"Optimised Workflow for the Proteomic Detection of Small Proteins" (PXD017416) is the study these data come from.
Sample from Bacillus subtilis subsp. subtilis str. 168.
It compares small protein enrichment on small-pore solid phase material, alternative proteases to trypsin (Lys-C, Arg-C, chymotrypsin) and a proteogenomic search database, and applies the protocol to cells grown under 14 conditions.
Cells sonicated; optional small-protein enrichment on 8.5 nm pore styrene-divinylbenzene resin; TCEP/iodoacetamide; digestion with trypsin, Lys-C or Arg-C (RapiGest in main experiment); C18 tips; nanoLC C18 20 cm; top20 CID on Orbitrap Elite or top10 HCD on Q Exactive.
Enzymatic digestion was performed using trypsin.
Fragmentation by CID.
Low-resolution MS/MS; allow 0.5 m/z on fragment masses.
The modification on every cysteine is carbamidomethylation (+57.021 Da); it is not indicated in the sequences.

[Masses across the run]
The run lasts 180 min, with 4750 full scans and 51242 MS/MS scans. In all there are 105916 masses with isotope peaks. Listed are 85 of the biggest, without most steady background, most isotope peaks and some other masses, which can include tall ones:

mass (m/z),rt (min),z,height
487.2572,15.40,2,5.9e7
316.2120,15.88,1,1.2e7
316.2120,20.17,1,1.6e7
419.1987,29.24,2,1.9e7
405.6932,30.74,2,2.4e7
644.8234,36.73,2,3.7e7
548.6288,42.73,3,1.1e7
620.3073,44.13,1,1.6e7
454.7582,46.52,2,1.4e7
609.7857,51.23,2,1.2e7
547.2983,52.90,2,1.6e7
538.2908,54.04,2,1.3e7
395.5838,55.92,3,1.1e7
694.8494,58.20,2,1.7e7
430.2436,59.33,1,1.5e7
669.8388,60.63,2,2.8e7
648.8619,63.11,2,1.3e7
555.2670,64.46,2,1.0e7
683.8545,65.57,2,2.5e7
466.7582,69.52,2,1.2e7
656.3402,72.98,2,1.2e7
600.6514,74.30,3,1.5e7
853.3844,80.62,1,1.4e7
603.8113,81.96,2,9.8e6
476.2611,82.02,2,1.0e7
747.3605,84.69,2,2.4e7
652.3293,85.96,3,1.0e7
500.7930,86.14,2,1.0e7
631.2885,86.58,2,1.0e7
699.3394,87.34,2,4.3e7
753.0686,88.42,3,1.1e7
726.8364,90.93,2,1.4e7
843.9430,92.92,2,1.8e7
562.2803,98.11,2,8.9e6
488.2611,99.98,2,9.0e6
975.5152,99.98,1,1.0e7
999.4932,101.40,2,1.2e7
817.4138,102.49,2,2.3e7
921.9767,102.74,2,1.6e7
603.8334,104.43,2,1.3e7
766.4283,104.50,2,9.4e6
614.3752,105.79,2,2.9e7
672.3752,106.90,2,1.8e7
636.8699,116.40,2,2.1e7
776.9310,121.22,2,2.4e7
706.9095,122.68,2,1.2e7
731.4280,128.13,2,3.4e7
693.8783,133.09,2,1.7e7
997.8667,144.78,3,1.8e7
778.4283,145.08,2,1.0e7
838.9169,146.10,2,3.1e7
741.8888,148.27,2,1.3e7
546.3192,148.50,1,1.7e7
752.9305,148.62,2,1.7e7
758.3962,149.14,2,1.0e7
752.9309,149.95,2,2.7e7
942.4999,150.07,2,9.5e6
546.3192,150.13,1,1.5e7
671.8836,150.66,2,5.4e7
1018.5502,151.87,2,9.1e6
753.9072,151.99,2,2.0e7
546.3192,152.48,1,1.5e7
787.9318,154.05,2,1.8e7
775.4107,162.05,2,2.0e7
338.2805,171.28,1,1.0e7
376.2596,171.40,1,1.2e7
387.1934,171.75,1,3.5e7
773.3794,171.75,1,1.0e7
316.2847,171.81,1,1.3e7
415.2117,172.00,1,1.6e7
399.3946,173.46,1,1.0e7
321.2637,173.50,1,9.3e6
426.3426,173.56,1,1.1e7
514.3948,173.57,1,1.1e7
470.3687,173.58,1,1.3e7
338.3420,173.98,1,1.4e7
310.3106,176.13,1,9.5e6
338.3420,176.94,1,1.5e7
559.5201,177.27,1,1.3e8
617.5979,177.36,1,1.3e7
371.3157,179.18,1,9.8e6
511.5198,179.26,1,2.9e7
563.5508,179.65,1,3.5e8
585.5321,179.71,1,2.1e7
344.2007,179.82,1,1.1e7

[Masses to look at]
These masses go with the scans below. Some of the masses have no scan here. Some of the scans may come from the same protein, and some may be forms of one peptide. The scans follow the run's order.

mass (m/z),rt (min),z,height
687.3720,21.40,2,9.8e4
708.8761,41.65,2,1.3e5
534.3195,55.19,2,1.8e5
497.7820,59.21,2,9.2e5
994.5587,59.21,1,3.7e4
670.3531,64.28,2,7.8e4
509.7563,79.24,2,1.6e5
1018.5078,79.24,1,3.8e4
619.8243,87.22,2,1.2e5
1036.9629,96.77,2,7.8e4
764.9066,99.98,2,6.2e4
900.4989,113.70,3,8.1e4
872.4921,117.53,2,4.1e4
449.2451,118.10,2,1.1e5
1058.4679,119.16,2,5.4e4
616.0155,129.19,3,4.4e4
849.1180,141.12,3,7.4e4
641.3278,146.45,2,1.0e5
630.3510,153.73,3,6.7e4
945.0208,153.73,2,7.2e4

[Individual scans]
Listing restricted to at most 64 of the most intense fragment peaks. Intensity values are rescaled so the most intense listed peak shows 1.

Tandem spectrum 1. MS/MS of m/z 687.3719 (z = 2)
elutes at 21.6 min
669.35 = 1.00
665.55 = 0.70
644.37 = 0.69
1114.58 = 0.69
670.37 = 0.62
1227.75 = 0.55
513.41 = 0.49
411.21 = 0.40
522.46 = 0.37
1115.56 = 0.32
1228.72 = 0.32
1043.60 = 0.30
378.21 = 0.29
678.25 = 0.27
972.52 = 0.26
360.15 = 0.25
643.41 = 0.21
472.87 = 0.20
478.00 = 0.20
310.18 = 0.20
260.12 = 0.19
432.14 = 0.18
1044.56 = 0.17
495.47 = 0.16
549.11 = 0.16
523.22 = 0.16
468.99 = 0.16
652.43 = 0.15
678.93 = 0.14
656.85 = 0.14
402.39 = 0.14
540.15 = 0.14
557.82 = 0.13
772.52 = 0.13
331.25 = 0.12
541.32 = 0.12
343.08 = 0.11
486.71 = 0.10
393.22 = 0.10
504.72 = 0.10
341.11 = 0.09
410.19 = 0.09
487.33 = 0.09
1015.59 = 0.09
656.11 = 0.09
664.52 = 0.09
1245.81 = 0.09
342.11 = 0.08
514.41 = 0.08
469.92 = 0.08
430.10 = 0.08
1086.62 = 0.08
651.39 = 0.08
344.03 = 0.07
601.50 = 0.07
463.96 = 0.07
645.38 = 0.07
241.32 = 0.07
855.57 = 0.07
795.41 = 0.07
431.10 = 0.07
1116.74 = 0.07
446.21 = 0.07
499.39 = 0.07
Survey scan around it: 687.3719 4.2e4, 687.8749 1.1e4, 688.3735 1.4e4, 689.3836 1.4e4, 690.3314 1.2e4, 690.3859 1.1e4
Interpretation: TRQQEETVAALK
Posterior probability: 99%
Ion assignments: 241.32 [b2-NH3] | 260.12 [y2] | 331.25 [y3] | 402.39 [y4] | 522.46 [b9^2+] | 557.82 [b10^2+] | 643.41 [b5] | 772.52 [b6] | 855.57 [b7-H2O] | 972.52 [b8] | 1015.59 [a9] | 1043.60 [b9] | 1044.56 [b9 isotope] | 1086.62 [a10] | 1114.58 [b10] | 1115.56 [b10 isotope] | 1227.75 [b11] | 1228.72 [b11 isotope]

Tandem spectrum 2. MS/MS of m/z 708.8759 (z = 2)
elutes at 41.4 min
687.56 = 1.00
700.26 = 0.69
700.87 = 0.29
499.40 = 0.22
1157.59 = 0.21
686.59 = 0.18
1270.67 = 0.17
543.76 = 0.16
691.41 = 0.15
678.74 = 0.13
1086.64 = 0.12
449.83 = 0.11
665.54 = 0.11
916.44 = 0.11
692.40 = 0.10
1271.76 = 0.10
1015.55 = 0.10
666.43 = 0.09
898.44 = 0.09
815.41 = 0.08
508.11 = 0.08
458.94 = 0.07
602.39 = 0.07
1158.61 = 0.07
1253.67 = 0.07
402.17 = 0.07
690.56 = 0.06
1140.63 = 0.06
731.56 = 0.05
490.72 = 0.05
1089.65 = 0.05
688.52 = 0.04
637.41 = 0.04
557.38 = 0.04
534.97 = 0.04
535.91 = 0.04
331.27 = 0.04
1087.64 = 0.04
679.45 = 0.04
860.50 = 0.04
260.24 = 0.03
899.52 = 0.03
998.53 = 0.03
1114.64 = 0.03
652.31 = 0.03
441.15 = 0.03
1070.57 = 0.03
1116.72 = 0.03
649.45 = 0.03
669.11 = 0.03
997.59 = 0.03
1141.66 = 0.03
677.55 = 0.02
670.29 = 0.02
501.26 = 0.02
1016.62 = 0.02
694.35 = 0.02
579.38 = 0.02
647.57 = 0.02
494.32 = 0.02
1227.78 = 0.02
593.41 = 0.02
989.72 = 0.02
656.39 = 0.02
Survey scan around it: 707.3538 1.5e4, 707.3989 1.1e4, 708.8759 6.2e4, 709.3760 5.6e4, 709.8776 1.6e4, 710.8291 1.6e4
Against scan 1, this peptide measures about 43.01 Da heavier. The peaks in common include scan 1's y2, y3 and y4. Shifted by that mass, divided by the ion's charge: that scan's b6 to 815.41, b8 to 1015.55, b9 to 1086.64, b9^2+ to 543.76, b10 to 1157.59.
Interpretation: [+43.0058]-TRQQEETVAALK
Posterior probability: 80%
Lower-ranked matches: something unlisted (20%)
Ion assignments: 260.24 [y2] | 331.27 [y3] | 402.17 [y4] | 499.40 [b8-H2O^2+] | 501.26 [y5] | 543.76 [b9^2+] | 557.38 [b4] | 602.39 [y6] | 700.26 [p-H2O^2+] | 731.56 [y7] | 815.41 [b6] | 860.50 [y8] | 898.44 [b7-H2O] | 916.44 [b7] | 997.59 [b8-H2O] | 998.53 [b8-NH3] | 1015.55 [b8] | 1016.62 [b8 isotope] | 1086.64 [b9] | 1087.64 [b9 isotope] | 1116.72 [y10] | 1140.63 [b10-NH3] | 1141.66 [b10-NH3 isotope] | 1157.59 [b10] | 1158.61 [b10 isotope] | 1253.67 [b11-NH3] | 1270.67 [b11] | 1271.76 [b11 isotope]

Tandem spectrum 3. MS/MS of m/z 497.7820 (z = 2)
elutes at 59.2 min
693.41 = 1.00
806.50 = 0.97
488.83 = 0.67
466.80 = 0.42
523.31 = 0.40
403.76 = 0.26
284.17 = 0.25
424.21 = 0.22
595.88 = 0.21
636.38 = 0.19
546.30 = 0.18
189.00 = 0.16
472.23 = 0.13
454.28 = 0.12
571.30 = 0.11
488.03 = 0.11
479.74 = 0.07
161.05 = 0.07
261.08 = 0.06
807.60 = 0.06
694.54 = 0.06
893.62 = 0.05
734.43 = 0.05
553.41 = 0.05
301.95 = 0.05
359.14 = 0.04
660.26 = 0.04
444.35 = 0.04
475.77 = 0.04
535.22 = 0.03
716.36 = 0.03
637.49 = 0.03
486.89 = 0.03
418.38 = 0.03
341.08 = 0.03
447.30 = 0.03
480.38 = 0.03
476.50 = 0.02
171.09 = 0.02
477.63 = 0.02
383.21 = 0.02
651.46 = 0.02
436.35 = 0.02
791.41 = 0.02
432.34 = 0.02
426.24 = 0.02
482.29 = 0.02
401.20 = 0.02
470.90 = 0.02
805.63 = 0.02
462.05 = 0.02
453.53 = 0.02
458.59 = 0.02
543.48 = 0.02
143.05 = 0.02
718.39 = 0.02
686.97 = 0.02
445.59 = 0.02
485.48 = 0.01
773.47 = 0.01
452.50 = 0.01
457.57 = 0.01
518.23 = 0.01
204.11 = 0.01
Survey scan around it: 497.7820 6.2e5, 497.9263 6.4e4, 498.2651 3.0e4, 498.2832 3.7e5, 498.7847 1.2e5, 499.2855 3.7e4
Interpretation: TSLGLVYGGK
Posterior probability: 99%
Ion assignments: 161.05 [a2] | 171.09 [b2-H2O] | 189.00 [b2] | 204.11 [y2] | 261.08 [y3] | 284.17 [b3-H2O] | 341.08 [b4-H2O] | 359.14 [b4] | 403.76 [y8^2+] | 424.21 [y4] | 444.35 [a5] | 447.30 [y9^2+] | 454.28 [b5-H2O] | 472.23 [b5] | 488.83 [p-H2O^2+] | 523.31 [y5] | 553.41 [b6-H2O] | 571.30 [b6] | 636.38 [y6] | 637.49 [y6 isotope] | 693.41 [y7] | 694.54 [y7 isotope] | 716.36 [b7-H2O] | 734.43 [b7] | 791.41 [b8] | 806.50 [y8] | 807.60 [y8 isotope] | 893.62 [y9]

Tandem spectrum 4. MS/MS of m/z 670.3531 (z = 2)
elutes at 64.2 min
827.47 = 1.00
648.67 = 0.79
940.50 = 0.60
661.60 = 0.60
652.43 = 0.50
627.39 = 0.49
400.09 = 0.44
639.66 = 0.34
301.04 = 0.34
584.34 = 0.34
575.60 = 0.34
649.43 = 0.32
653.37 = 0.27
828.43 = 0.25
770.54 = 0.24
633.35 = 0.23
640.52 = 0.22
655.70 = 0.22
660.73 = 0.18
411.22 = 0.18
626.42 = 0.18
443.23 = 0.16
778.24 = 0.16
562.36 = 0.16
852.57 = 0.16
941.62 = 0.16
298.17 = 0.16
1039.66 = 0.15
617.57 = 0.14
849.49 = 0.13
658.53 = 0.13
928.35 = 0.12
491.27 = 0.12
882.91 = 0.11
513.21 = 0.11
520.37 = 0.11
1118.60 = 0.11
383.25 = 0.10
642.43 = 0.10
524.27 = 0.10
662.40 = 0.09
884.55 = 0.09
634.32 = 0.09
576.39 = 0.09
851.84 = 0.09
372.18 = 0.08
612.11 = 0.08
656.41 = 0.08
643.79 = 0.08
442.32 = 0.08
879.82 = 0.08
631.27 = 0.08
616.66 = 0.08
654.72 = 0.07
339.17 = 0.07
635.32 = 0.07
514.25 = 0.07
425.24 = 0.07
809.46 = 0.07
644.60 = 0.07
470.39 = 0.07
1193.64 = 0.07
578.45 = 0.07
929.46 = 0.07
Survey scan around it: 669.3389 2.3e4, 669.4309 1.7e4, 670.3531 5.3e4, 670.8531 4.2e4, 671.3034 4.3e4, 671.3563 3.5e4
Interpretation: [+43.0058]-EQVIGHAASSLGK
Posterior probability: 85%
Lower-ranked matches: something unlisted (15%)
Ion assignments: 301.04 [b2] | 372.18 [a3] | 383.25 [b3-NH3] | 400.09 [b3] | 425.24 [b8^2+] | 491.27 [y5] | 513.21 [b4] | 520.37 [y11^2+] | 562.36 [y6] | 584.34 [y12^2+] | 633.35 [y7] | 634.32 [y7 isotope] | 661.60 [p-H2O^2+] | 770.54 [y8] | 778.24 [b7] | 809.46 [y9-H2O] | 827.47 [y9] | 828.43 [y9 isotope] | 849.49 [b8] | 940.50 [y10] | 941.62 [y10 isotope] | 1039.66 [y11] | 1118.60 [b11-H2O] | 1193.64 [b12]

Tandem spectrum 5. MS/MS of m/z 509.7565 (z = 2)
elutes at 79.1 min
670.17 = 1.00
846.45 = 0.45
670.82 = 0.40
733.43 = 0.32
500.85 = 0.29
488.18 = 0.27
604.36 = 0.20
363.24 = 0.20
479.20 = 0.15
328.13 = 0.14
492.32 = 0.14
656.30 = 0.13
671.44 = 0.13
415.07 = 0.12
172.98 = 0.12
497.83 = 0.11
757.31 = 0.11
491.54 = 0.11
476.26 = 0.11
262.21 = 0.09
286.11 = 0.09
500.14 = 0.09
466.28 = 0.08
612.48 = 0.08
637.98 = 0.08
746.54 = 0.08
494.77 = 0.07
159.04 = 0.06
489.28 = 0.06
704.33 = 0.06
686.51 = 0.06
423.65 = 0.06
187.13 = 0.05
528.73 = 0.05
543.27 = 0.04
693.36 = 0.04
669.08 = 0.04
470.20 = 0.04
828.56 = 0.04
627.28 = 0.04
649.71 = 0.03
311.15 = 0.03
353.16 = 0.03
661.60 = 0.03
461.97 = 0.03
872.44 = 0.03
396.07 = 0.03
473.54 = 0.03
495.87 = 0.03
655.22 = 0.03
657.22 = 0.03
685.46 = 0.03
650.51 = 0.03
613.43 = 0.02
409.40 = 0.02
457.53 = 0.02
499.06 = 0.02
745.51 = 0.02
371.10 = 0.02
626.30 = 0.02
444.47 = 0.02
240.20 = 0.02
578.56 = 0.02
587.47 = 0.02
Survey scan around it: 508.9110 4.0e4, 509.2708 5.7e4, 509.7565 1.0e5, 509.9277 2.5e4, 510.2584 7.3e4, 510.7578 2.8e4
Interpretation: [+43.0058]-ELEQLTDK
Posterior probability: 90%
Ion assignments: 172.98 [b1] | 262.21 [y2] | 286.11 [b2] | 363.24 [y3] | 415.07 [b3] | 476.26 [y4] | 500.85 [p-H2O^2+] | 543.27 [b4] | 604.36 [y5] | 656.30 [b5] | 657.22 [b5 isotope] | 733.43 [y6] | 757.31 [b6] | 828.56 [y7-H2O] | 846.45 [y7] | 872.44 [b7]

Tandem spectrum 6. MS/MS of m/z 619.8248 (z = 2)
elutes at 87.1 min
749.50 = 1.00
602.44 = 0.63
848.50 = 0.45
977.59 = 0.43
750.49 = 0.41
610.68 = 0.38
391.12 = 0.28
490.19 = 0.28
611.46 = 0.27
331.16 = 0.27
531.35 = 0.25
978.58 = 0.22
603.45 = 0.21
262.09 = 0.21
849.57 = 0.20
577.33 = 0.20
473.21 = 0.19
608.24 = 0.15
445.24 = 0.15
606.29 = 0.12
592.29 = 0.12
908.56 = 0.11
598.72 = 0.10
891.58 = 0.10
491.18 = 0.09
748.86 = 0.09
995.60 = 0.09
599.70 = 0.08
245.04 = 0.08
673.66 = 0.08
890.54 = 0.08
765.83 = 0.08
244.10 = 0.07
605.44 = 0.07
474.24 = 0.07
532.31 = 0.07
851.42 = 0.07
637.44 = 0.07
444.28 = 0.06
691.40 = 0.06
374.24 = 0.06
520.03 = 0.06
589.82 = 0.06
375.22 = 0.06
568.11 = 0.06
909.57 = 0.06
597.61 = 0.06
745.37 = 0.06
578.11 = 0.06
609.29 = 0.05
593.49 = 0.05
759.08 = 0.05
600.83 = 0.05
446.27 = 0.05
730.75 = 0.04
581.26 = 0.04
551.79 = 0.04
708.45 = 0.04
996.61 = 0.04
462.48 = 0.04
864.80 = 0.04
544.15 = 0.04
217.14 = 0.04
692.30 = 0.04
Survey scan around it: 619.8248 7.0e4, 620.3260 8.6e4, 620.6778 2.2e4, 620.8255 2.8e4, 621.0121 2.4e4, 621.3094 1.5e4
Interpretation: FNEVFASLSPK
Posterior probability: 99%
Ion assignments: 245.04 [b2-NH3] | 262.09 [b2] | 331.16 [y3] | 374.24 [b3-NH3] | 391.12 [b3] | 444.28 [y4] | 473.21 [b4-NH3] | 474.24 [b4-NH3 isotope] | 490.19 [b4] | 491.18 [b4 isotope] | 531.35 [y5] | 532.31 [y5 isotope] | 602.44 [y6] | 603.45 [y6 isotope] | 610.68 [p-H2O^2+] | 637.44 [b5] | 691.40 [b6-NH3] | 692.30 [b6-NH3 isotope] | 708.45 [b6] | 749.50 [y7] | 750.49 [y7 isotope] | 848.50 [y8] | 849.57 [y8 isotope] | 890.54 [b8-H2O] | 891.58 [b8-NH3] | 908.56 [b8] | 909.57 [b8 isotope] | 977.59 [y9] | 995.60 [b9] | 996.61 [b9 isotope]

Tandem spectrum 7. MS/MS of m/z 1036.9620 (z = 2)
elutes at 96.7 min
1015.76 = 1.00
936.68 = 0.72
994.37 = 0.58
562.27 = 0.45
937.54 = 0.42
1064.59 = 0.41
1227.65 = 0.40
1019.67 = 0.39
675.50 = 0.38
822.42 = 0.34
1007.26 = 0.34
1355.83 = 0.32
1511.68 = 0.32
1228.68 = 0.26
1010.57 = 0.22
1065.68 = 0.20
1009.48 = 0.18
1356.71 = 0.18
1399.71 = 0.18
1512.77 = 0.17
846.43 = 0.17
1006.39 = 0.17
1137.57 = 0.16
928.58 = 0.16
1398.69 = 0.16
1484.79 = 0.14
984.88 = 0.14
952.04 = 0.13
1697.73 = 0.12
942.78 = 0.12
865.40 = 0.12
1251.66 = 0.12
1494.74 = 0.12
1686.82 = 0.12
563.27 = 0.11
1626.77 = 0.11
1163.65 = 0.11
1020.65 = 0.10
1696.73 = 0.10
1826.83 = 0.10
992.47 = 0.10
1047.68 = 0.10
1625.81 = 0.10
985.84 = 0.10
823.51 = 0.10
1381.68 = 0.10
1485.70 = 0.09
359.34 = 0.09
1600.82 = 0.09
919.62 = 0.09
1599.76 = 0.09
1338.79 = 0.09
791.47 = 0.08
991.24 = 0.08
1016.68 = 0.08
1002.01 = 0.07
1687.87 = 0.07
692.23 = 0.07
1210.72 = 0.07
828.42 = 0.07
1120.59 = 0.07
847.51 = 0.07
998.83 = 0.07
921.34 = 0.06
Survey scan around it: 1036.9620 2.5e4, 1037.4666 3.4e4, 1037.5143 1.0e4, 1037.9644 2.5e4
Interpretation: AEWSDEQYQNFINAETK
Posterior probability: 99%
Ion assignments: 359.34 [a3 or y3-H2O] | 562.27 [y5] | 563.27 [y5 isotope] | 675.50 [y6] | 791.47 [y13-H2O^2+] | 822.42 [y7] | 823.51 [y7 isotope] | 828.42 [b7-H2O] | 846.43 [b7] | 847.51 [b7 isotope] | 919.62 [y8-NH3] | 936.68 [y8] | 937.54 [y8 isotope] | 992.47 [b8-NH3] | 1009.48 [b8] | 1047.68 [y9-NH3] | 1064.59 [y9] | 1065.68 [y9 isotope] | 1120.59 [b9-NH3] | 1137.57 [b9] | 1210.72 [y10-NH3] | 1227.65 [y10] | 1228.68 [y10 isotope] | 1251.66 [b10] | 1338.79 [y11-NH3] | 1355.83 [y11] | 1356.71 [y11 isotope] | 1381.68 [b11-NH3] | 1398.69 [b11] | 1484.79 [y12] | 1485.70 [y12 isotope] | 1494.74 [b12-NH3] | 1511.68 [b12] | 1512.77 [b12 isotope] | 1599.76 [y13] | 1600.82 [y13 isotope] | 1625.81 [b13] | 1626.77 [b13 isotope] | 1686.82 [y14] | 1687.87 [y14 isotope] | 1696.73 [b14] | 1697.73 [b14 isotope]

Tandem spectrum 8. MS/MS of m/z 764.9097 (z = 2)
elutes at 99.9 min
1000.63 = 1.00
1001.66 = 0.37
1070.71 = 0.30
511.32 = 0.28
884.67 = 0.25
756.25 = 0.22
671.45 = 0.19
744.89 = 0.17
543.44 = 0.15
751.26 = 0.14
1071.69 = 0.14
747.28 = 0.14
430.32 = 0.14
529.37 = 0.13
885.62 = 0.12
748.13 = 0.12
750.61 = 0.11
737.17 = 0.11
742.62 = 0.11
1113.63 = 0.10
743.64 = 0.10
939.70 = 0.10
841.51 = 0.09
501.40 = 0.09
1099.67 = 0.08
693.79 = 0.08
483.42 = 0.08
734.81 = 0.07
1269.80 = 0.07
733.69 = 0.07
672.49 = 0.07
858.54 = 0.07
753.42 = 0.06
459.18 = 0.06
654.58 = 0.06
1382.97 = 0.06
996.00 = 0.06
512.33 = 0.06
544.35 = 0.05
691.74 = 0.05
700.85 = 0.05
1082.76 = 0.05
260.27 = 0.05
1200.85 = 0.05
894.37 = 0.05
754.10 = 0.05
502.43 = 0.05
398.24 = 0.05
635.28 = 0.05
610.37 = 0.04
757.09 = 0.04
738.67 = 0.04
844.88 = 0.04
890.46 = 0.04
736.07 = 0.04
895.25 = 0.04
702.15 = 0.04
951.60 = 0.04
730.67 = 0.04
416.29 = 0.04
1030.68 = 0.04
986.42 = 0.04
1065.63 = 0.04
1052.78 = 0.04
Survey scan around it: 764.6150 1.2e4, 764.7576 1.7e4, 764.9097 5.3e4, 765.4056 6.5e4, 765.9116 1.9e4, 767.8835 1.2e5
Interpretation: TGGNEWNVQIGILK
Posterior probability: 99%
Ion assignments: 260.27 [y2] | 430.32 [y4] | 459.18 [b5] | 543.44 [y5] | 544.35 [y5 isotope] | 671.45 [y6] | 672.49 [y6 isotope] | 756.25 [p-H2O^2+] | 858.54 [b8] | 884.67 [y8] | 885.62 [y8 isotope] | 986.42 [b9] | 1070.71 [y9] | 1071.69 [y9 isotope] | 1099.67 [b10] | 1269.80 [b12]

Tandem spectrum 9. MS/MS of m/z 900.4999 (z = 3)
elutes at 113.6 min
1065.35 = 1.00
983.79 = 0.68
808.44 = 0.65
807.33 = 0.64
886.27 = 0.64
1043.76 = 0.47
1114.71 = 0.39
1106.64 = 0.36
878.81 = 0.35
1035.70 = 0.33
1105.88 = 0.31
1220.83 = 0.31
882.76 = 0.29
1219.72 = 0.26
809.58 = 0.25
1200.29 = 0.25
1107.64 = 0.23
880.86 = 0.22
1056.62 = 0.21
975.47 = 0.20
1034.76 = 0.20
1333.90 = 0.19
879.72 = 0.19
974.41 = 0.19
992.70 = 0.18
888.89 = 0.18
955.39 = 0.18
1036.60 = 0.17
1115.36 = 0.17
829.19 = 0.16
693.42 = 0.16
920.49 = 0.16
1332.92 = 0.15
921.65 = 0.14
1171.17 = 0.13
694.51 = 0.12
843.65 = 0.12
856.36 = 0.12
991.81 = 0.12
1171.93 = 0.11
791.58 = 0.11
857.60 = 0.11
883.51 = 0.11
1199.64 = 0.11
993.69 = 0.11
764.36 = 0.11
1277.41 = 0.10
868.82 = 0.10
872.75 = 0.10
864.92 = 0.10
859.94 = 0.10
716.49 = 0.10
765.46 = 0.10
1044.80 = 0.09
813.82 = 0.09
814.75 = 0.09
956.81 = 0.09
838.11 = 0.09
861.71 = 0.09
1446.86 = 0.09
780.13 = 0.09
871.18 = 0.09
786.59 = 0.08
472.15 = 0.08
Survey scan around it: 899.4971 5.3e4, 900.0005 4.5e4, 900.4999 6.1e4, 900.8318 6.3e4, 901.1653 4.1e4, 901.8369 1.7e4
Interpretation: TSLGLVYGGK[+43.0058]SAEHNVSLQTALAVIK
Posterior probability: 65%
Lower-ranked matches: something unlisted (35%)
Ion assignments: 472.15 [b5] | 716.49 [b7-H2O] | 791.58 [b8] | 829.19 [b16^2+] | 838.11 [y24^3+] | 843.65 [y8] | 872.75 [b17^2+] | 955.39 [y18^2+] | 956.81 [y9] | 983.79 [y19^2+] | 1034.76 [b20-H2O^2+] | 1043.76 [y10 or b20^2+] | 1065.35 [y20^2+] | 1106.64 [b11] | 1107.64 [b11 isotope] | 1114.71 [y21^2+] | 1171.17 [y22^2+ or b23^2+] | 1199.64 [y23^2+] | 1220.83 [b24^2+] | 1277.41 [b25^2+]

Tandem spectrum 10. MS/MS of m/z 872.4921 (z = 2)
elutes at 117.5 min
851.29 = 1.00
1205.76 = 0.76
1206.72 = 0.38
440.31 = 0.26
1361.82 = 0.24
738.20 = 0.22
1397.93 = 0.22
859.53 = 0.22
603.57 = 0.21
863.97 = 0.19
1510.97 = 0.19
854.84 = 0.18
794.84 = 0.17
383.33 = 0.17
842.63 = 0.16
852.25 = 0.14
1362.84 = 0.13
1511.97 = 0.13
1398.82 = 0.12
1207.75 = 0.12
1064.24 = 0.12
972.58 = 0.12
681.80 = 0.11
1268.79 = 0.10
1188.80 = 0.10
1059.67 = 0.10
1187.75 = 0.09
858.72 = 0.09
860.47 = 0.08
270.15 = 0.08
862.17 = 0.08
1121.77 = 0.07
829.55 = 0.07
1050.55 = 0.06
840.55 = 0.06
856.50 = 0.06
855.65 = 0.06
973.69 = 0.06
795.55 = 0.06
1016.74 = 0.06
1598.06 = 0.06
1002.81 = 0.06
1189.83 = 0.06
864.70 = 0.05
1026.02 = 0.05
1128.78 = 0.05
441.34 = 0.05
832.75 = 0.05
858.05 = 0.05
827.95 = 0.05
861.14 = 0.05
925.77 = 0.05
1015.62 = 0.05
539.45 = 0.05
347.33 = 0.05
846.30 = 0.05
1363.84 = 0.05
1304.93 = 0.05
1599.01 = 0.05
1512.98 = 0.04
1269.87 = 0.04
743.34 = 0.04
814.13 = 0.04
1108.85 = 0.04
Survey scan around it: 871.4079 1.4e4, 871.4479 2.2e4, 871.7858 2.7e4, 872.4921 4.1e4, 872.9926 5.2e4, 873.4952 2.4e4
Interpretation: [+43.0058]-LLIGVPGRSNAFEISK
Posterior probability: 85%
Lower-ranked matches: something unlisted (15%)
Ion assignments: 270.15 [b2] | 347.33 [y3] | 383.33 [b3] | 440.31 [b4] | 441.34 [b4 isotope] | 539.45 [b5] | 603.57 [y11^2+] | 681.80 [y13^2+] | 738.20 [y14^2+] | 794.84 [y15^2+] | 1050.55 [b10] | 1121.77 [b11] | 1187.75 [y11-H2O] | 1205.76 [y11] | 1206.72 [y11 isotope] | 1268.79 [b12] | 1269.87 [b12 isotope] | 1304.93 [y12] | 1361.82 [y13] | 1362.84 [y13 isotope] | 1397.93 [b13] | 1398.82 [b13 isotope] | 1510.97 [b14] | 1511.97 [b14 isotope] | 1598.06 [b15] | 1599.01 [b15 isotope]

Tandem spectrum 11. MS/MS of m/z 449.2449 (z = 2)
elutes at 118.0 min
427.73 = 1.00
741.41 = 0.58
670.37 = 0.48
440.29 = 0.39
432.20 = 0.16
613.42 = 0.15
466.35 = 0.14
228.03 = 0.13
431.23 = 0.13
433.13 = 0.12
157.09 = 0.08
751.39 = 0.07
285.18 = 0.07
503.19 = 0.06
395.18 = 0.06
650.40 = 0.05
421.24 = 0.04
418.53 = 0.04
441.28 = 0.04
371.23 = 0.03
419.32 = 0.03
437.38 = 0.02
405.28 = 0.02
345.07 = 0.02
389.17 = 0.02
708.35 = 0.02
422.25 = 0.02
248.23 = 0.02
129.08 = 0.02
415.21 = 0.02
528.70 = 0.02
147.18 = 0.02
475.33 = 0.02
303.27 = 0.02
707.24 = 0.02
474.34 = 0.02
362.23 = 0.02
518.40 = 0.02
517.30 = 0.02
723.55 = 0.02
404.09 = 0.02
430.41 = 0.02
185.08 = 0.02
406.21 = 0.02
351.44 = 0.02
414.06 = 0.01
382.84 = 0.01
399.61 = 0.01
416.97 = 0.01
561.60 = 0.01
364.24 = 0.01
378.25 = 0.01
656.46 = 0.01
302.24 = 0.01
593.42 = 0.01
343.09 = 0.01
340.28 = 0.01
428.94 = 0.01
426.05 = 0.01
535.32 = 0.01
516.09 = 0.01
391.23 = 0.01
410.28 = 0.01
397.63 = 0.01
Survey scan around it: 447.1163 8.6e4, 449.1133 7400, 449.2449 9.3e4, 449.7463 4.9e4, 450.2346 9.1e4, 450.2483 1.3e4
Interpretation: [+43.0058]-LAGFAFTK
Posterior probability: 85%
Lower-ranked matches: something unlisted (15%)
Ion assignments: 157.09 [b1] | 228.03 [b2] | 248.23 [y2] | 285.18 [b3] | 371.23 [y7^2+] | 395.18 [y3] | 415.21 [b4-NH3] | 432.20 [b4] | 440.29 [p-H2O^2+] | 466.35 [y4] | 503.19 [b5] | 613.42 [y5] | 650.40 [b6] | 670.37 [y6] | 741.41 [y7] | 751.39 [b7]

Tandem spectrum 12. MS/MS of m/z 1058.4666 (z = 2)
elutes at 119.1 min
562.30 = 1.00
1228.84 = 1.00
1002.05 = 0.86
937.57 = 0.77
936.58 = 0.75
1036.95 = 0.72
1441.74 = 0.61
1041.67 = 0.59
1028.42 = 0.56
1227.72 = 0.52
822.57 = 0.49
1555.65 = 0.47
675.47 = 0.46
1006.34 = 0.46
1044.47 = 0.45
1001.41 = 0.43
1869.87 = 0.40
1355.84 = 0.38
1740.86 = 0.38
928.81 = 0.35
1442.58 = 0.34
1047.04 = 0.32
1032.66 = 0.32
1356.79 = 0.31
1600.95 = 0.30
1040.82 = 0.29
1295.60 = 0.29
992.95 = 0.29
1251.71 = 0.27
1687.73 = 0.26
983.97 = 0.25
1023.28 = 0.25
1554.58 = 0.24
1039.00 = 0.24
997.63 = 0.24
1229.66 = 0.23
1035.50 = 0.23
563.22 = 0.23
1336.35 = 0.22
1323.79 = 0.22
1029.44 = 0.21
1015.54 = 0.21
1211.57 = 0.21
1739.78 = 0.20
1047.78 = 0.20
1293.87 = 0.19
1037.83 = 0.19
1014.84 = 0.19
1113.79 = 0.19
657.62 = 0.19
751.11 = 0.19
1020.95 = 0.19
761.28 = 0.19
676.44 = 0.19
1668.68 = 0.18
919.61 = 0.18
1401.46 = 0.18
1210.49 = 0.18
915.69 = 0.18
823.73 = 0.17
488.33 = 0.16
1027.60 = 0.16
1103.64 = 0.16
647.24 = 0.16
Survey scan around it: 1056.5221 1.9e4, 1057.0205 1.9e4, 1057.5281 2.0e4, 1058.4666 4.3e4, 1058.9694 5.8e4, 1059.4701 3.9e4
Against scan 7, this peptide measures about 43.01 Da heavier. Recurring here: scan 7's y5, y6, y7, y8, y10 and y11. Moved by the same mass: that scan's b11 to 1441.74, b13 to 1668.68, b14 to 1739.78.
Interpretation: [+43.0058]-AEWSDEQYQNFINAETK
Posterior probability: 80%
Lower-ranked matches: something unlisted (20%)
Ion assignments: 562.30 [y5] | 563.22 [y5 isotope] | 675.47 [y6] | 676.44 [y6 isotope] | 761.28 [b6] | 822.57 [y7] | 823.73 [y7 isotope] | 919.61 [y8-NH3] | 936.58 [y8] | 1001.41 [y16^2+] | 1035.50 [b8-NH3] | 1227.72 [y10] | 1355.84 [y11] | 1356.79 [y11 isotope] | 1441.74 [b11] | 1442.58 [b11 isotope] | 1668.68 [b13] | 1739.78 [b14]

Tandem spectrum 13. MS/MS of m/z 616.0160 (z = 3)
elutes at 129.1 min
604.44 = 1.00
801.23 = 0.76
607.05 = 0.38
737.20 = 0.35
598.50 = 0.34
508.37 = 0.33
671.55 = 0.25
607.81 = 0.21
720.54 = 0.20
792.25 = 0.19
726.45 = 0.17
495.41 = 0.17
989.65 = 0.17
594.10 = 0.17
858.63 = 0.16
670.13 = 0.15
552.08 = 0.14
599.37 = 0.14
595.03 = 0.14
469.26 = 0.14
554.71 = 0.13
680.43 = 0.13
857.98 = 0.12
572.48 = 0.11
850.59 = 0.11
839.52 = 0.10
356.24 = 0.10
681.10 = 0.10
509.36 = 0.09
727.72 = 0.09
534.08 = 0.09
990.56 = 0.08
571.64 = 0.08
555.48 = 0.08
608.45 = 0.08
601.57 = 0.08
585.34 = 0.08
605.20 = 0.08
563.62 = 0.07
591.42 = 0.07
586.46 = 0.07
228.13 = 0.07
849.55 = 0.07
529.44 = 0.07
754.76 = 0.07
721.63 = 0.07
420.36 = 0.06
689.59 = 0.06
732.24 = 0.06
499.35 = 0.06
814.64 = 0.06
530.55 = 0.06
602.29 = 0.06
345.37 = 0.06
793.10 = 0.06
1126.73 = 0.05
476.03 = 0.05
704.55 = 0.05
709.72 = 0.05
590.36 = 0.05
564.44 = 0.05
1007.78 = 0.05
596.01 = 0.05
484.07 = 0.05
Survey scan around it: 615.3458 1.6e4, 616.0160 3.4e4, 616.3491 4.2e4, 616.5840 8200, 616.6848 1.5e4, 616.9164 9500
Interpretation: INQIEQLGTEVLYVVK
Posterior probability: 99%
Ion assignments: 228.13 [b2] | 345.37 [y3] | 356.24 [b3] | 469.26 [b4] | 476.03 [y8^2+] | 495.41 [y9-H2O^2+] | 499.35 [b9^2+] | 508.37 [y4] | 509.36 [y4 isotope] | 552.08 [y10-H2O^2+] | 598.50 [b5] | 599.37 [b5 isotope] | 604.44 [b11-H2O^2+ or y5-NH3] | 670.13 [b12^2+] | 680.43 [y12-H2O^2+] | 689.59 [y12^2+] | 720.54 [y6] | 721.63 [y6 isotope] | 726.45 [b6] | 737.20 [y13-H2O^2+] | 792.25 [b14-H2O^2+] | 801.23 [b14^2+] | 839.52 [b7] | 849.55 [y7] | 850.59 [b15^2+] | 857.98 [y15-H2O^2+] | 989.65 [y9-H2O] | 990.56 [y9-H2O isotope] | 1007.78 [y9] | 1126.73 [b10]

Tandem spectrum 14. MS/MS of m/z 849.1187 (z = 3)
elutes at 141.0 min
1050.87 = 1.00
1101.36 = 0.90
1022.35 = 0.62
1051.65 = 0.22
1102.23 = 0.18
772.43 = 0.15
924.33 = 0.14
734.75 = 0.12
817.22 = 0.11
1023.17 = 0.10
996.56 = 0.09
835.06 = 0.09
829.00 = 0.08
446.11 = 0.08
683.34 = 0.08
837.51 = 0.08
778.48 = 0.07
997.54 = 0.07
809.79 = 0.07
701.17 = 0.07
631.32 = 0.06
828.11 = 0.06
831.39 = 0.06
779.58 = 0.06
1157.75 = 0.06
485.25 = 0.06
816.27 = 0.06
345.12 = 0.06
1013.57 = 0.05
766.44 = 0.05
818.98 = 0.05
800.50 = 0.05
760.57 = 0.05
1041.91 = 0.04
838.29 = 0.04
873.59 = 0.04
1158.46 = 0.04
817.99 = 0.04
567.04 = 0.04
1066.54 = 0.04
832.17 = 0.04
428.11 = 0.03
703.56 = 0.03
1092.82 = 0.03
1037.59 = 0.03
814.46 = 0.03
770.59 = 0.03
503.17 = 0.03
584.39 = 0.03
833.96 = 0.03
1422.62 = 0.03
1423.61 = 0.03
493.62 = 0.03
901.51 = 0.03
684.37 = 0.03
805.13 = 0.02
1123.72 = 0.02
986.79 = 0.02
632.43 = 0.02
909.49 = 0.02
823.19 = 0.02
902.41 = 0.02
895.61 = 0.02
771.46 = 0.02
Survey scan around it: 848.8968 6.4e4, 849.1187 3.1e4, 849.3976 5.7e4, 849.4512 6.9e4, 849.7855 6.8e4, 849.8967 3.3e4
Interpretation: [+43.0058]-GMLTGPVTILNWSFPRNDISRK
Posterior probability: 85%
Lower-ranked matches: something unlisted (15%)
Ion assignments: 345.12 [b3] | 428.11 [b4-H2O] | 446.11 [b4] | 703.56 [y11^2+] | 734.75 [y19^3+] | 760.57 [y12^2+] | 817.22 [y13^2+] | 873.59 [y14^2+] | 924.33 [y15^2+] | 1022.35 [y17^2+ or b18^2+] | 1050.87 [y18^2+] | 1101.36 [y19^2+] | 1157.75 [y20^2+]

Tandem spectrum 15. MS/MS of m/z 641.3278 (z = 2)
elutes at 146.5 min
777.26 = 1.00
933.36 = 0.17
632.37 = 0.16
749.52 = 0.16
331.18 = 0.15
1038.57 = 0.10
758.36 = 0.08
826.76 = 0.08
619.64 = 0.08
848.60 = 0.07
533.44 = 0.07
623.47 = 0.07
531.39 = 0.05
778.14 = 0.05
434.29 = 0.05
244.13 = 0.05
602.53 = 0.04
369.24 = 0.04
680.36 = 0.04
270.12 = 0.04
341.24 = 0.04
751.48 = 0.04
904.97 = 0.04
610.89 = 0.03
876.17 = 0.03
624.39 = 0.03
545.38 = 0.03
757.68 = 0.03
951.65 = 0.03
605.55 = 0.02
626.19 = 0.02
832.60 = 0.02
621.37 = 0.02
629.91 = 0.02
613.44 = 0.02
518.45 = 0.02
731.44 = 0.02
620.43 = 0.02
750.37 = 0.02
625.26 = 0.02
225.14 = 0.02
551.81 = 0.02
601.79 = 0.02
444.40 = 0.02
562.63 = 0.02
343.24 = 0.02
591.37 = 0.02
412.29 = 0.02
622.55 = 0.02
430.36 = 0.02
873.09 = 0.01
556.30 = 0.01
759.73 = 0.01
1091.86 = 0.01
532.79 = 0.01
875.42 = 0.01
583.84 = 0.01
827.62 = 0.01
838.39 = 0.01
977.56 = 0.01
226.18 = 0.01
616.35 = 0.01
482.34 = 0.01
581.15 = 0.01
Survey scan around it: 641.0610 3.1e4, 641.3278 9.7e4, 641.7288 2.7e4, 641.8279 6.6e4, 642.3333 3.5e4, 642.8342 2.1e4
Compared with scan 6, this peptide measures about 43.01 Da heavier. Recurring here: that scan's y3, y5, y6, y7 and y8. Moved by the same mass: scan 6's b3 to 434.29, b4 to 533.44, b5 to 680.36, b6 to 751.48, b8 to 951.65.
Interpretation: [+43.0058]-FNEVFASLSPK
Posterior probability: 90%
Ion assignments: 244.13 [y2] | 331.18 [y3] | 434.29 [b3] | 531.39 [y5] | 533.44 [b4] | 602.53 [y6] | 632.37 [p-H2O^2+] | 680.36 [b5] | 749.52 [y7] | 750.37 [y7 isotope] | 751.48 [b6] | 848.60 [y8] | 951.65 [b8] | 1038.57 [b9]

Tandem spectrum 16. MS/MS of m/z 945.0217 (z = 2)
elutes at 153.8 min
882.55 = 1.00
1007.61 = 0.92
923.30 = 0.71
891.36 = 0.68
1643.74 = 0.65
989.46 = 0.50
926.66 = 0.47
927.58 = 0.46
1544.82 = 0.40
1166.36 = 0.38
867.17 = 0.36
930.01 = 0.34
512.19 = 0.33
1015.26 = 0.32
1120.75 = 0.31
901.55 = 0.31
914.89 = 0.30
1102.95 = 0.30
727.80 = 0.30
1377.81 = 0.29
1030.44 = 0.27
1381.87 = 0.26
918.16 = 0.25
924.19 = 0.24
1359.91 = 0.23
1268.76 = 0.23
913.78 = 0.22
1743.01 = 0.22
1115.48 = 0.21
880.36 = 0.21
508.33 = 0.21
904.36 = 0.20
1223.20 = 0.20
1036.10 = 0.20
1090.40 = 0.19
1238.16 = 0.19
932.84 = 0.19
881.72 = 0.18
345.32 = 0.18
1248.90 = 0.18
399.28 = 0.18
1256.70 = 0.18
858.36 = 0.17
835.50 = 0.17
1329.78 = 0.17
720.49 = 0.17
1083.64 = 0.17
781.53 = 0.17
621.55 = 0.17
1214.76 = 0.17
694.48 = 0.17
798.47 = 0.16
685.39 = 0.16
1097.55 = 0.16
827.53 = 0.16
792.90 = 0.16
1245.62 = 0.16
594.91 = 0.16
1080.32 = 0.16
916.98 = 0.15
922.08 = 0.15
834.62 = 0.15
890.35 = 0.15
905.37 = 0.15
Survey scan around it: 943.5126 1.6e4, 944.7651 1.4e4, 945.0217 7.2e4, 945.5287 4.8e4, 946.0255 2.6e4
Relative to scan 13, the neutral mass is about 43.00 Da heavier. The peaks in common include that scan's y3, y4, y6 and y9. Shifted by that mass: that scan's b3 to 399.28, b4 to 512.19, b7 to 882.55.
Interpretation: [+43.0058]-INQIEQLGTEVLYVVK
Posterior probability: 90%
Ion assignments: 345.32 [y3] | 399.28 [b3] | 508.33 [y4] | 512.19 [b4] | 621.55 [y5] | 720.49 [y6] | 867.17 [y15^2+] | 882.55 [b7] | 1007.61 [y9] | 1120.75 [y10] | 1248.90 [y11] | 1268.76 [b11] | 1377.81 [y12] | 1381.87 [b12] | 1544.82 [b13] | 1743.01 [b15]

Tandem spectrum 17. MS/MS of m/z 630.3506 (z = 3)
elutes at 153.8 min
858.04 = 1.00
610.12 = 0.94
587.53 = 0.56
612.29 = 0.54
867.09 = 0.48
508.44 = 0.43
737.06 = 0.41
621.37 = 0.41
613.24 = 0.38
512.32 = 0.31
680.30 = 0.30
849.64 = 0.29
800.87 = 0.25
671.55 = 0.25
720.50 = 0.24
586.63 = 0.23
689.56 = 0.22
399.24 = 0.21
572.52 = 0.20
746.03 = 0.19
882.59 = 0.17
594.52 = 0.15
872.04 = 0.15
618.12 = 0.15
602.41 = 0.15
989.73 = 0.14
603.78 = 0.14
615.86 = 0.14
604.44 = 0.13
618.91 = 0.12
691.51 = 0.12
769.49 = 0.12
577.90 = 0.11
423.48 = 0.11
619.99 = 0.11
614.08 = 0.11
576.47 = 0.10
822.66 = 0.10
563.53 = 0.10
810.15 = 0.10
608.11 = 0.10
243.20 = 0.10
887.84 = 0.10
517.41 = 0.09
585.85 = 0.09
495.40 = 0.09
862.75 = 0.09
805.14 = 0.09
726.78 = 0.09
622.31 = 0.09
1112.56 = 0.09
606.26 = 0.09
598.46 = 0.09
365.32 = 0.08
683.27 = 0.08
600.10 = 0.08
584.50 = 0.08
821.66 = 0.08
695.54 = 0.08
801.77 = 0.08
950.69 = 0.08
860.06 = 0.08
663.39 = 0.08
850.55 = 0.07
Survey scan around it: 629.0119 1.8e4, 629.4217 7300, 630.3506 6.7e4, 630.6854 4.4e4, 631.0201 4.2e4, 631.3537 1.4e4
The same neutral mass as scan 16, in a different charge state and at about the same time. The peaks in common include scan 16's b3, b4, b7, y4, y5, y6 and y15^2+.
Interpretation: [+43.0058]-INQIEQLGTEVLYVVK
Posterior probability: 85%
Lower-ranked matches: something unlisted (15%)
Ion assignments: 243.20 [a2] | 399.24 [b3] | 508.44 [y4] | 512.32 [b4] | 576.47 [b10-H2O^2+] | 604.44 [y5-NH3] | 621.37 [y5] | 622.31 [y5 isotope] | 689.56 [y12^2+] | 691.51 [b12^2+] | 720.50 [y6] | 746.03 [y13^2+] | 769.49 [b6] | 810.15 [y14^2+] | 822.66 [b14^2+] | 849.64 [y7] | 850.55 [y7 isotope] | 858.04 [y15-H2O^2+] | 867.09 [y15^2+] | 872.04 [b15^2+] | 882.59 [b7] | 950.69 [y8]

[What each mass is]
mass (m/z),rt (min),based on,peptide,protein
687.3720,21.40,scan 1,TRQQEETVAALK,metE
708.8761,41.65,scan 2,[+43.0058]-TRQQEETVAALK (uncertain),"metE, if the peptide is right"
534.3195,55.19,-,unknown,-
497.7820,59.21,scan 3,TSLGLVYGGK,ddlA
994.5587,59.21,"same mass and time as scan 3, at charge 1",TSLGLVYGGK,ddlA
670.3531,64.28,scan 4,[+43.0058]-EQVIGHAASSLGK,mutSB
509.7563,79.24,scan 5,[+43.0058]-ELEQLTDK,metE
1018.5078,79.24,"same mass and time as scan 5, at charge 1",[+43.0058]-ELEQLTDK,metE
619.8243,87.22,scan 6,FNEVFASLSPK,ribC
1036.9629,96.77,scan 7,AEWSDEQYQNFINAETK,metE
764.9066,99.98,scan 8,TGGNEWNVQIGILK,mutSB
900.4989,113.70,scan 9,TSLGLVYGGK[+43.0058]SAEHNVSLQTALAVIK (uncertain),"ddlA, if the peptide is right"
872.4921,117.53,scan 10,[+43.0058]-LLIGVPGRSNAFEISK,mutSB
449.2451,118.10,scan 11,[+43.0058]-LAGFAFTK,metE
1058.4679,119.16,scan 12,[+43.0058]-AEWSDEQYQNFINAETK (uncertain),"metE, if the peptide is right"
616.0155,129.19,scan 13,INQIEQLGTEVLYVVK,ribC
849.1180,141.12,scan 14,[+43.0058]-GMLTGPVTILNWSFPRNDISRK,metE
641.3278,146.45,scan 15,[+43.0058]-FNEVFASLSPK,ribC
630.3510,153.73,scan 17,[+43.0058]-INQIEQLGTEVLYVVK,ribC
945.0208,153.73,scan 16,[+43.0058]-INQIEQLGTEVLYVVK,ribC

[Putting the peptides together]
- Scans 1, 5, 7, 11 and 14: 5 peptides of 5-methyltetrahydropteroyltriglutamate--homocysteine methyltransferase (metE, P80877). These scans cover residues 399-406, 454-470, 502-509, 554-575 and 734-745 of its 762 residues. Scans 2 and 12 may belong here too.
- Scans 4, 8 and 10: 3 peptides of Putative endonuclease MutS2 (mutSB, P94545). These scans cover residues 16-28, 481-496 and 660-673 of its 785 residues.
- Scans 6, 13, 15, 16 and 17: 2 peptides of Bifunctional riboflavin kinase/FMN adenylyltransferase (ribC, P54575). These scans cover residues 82-108 of its 316 residues.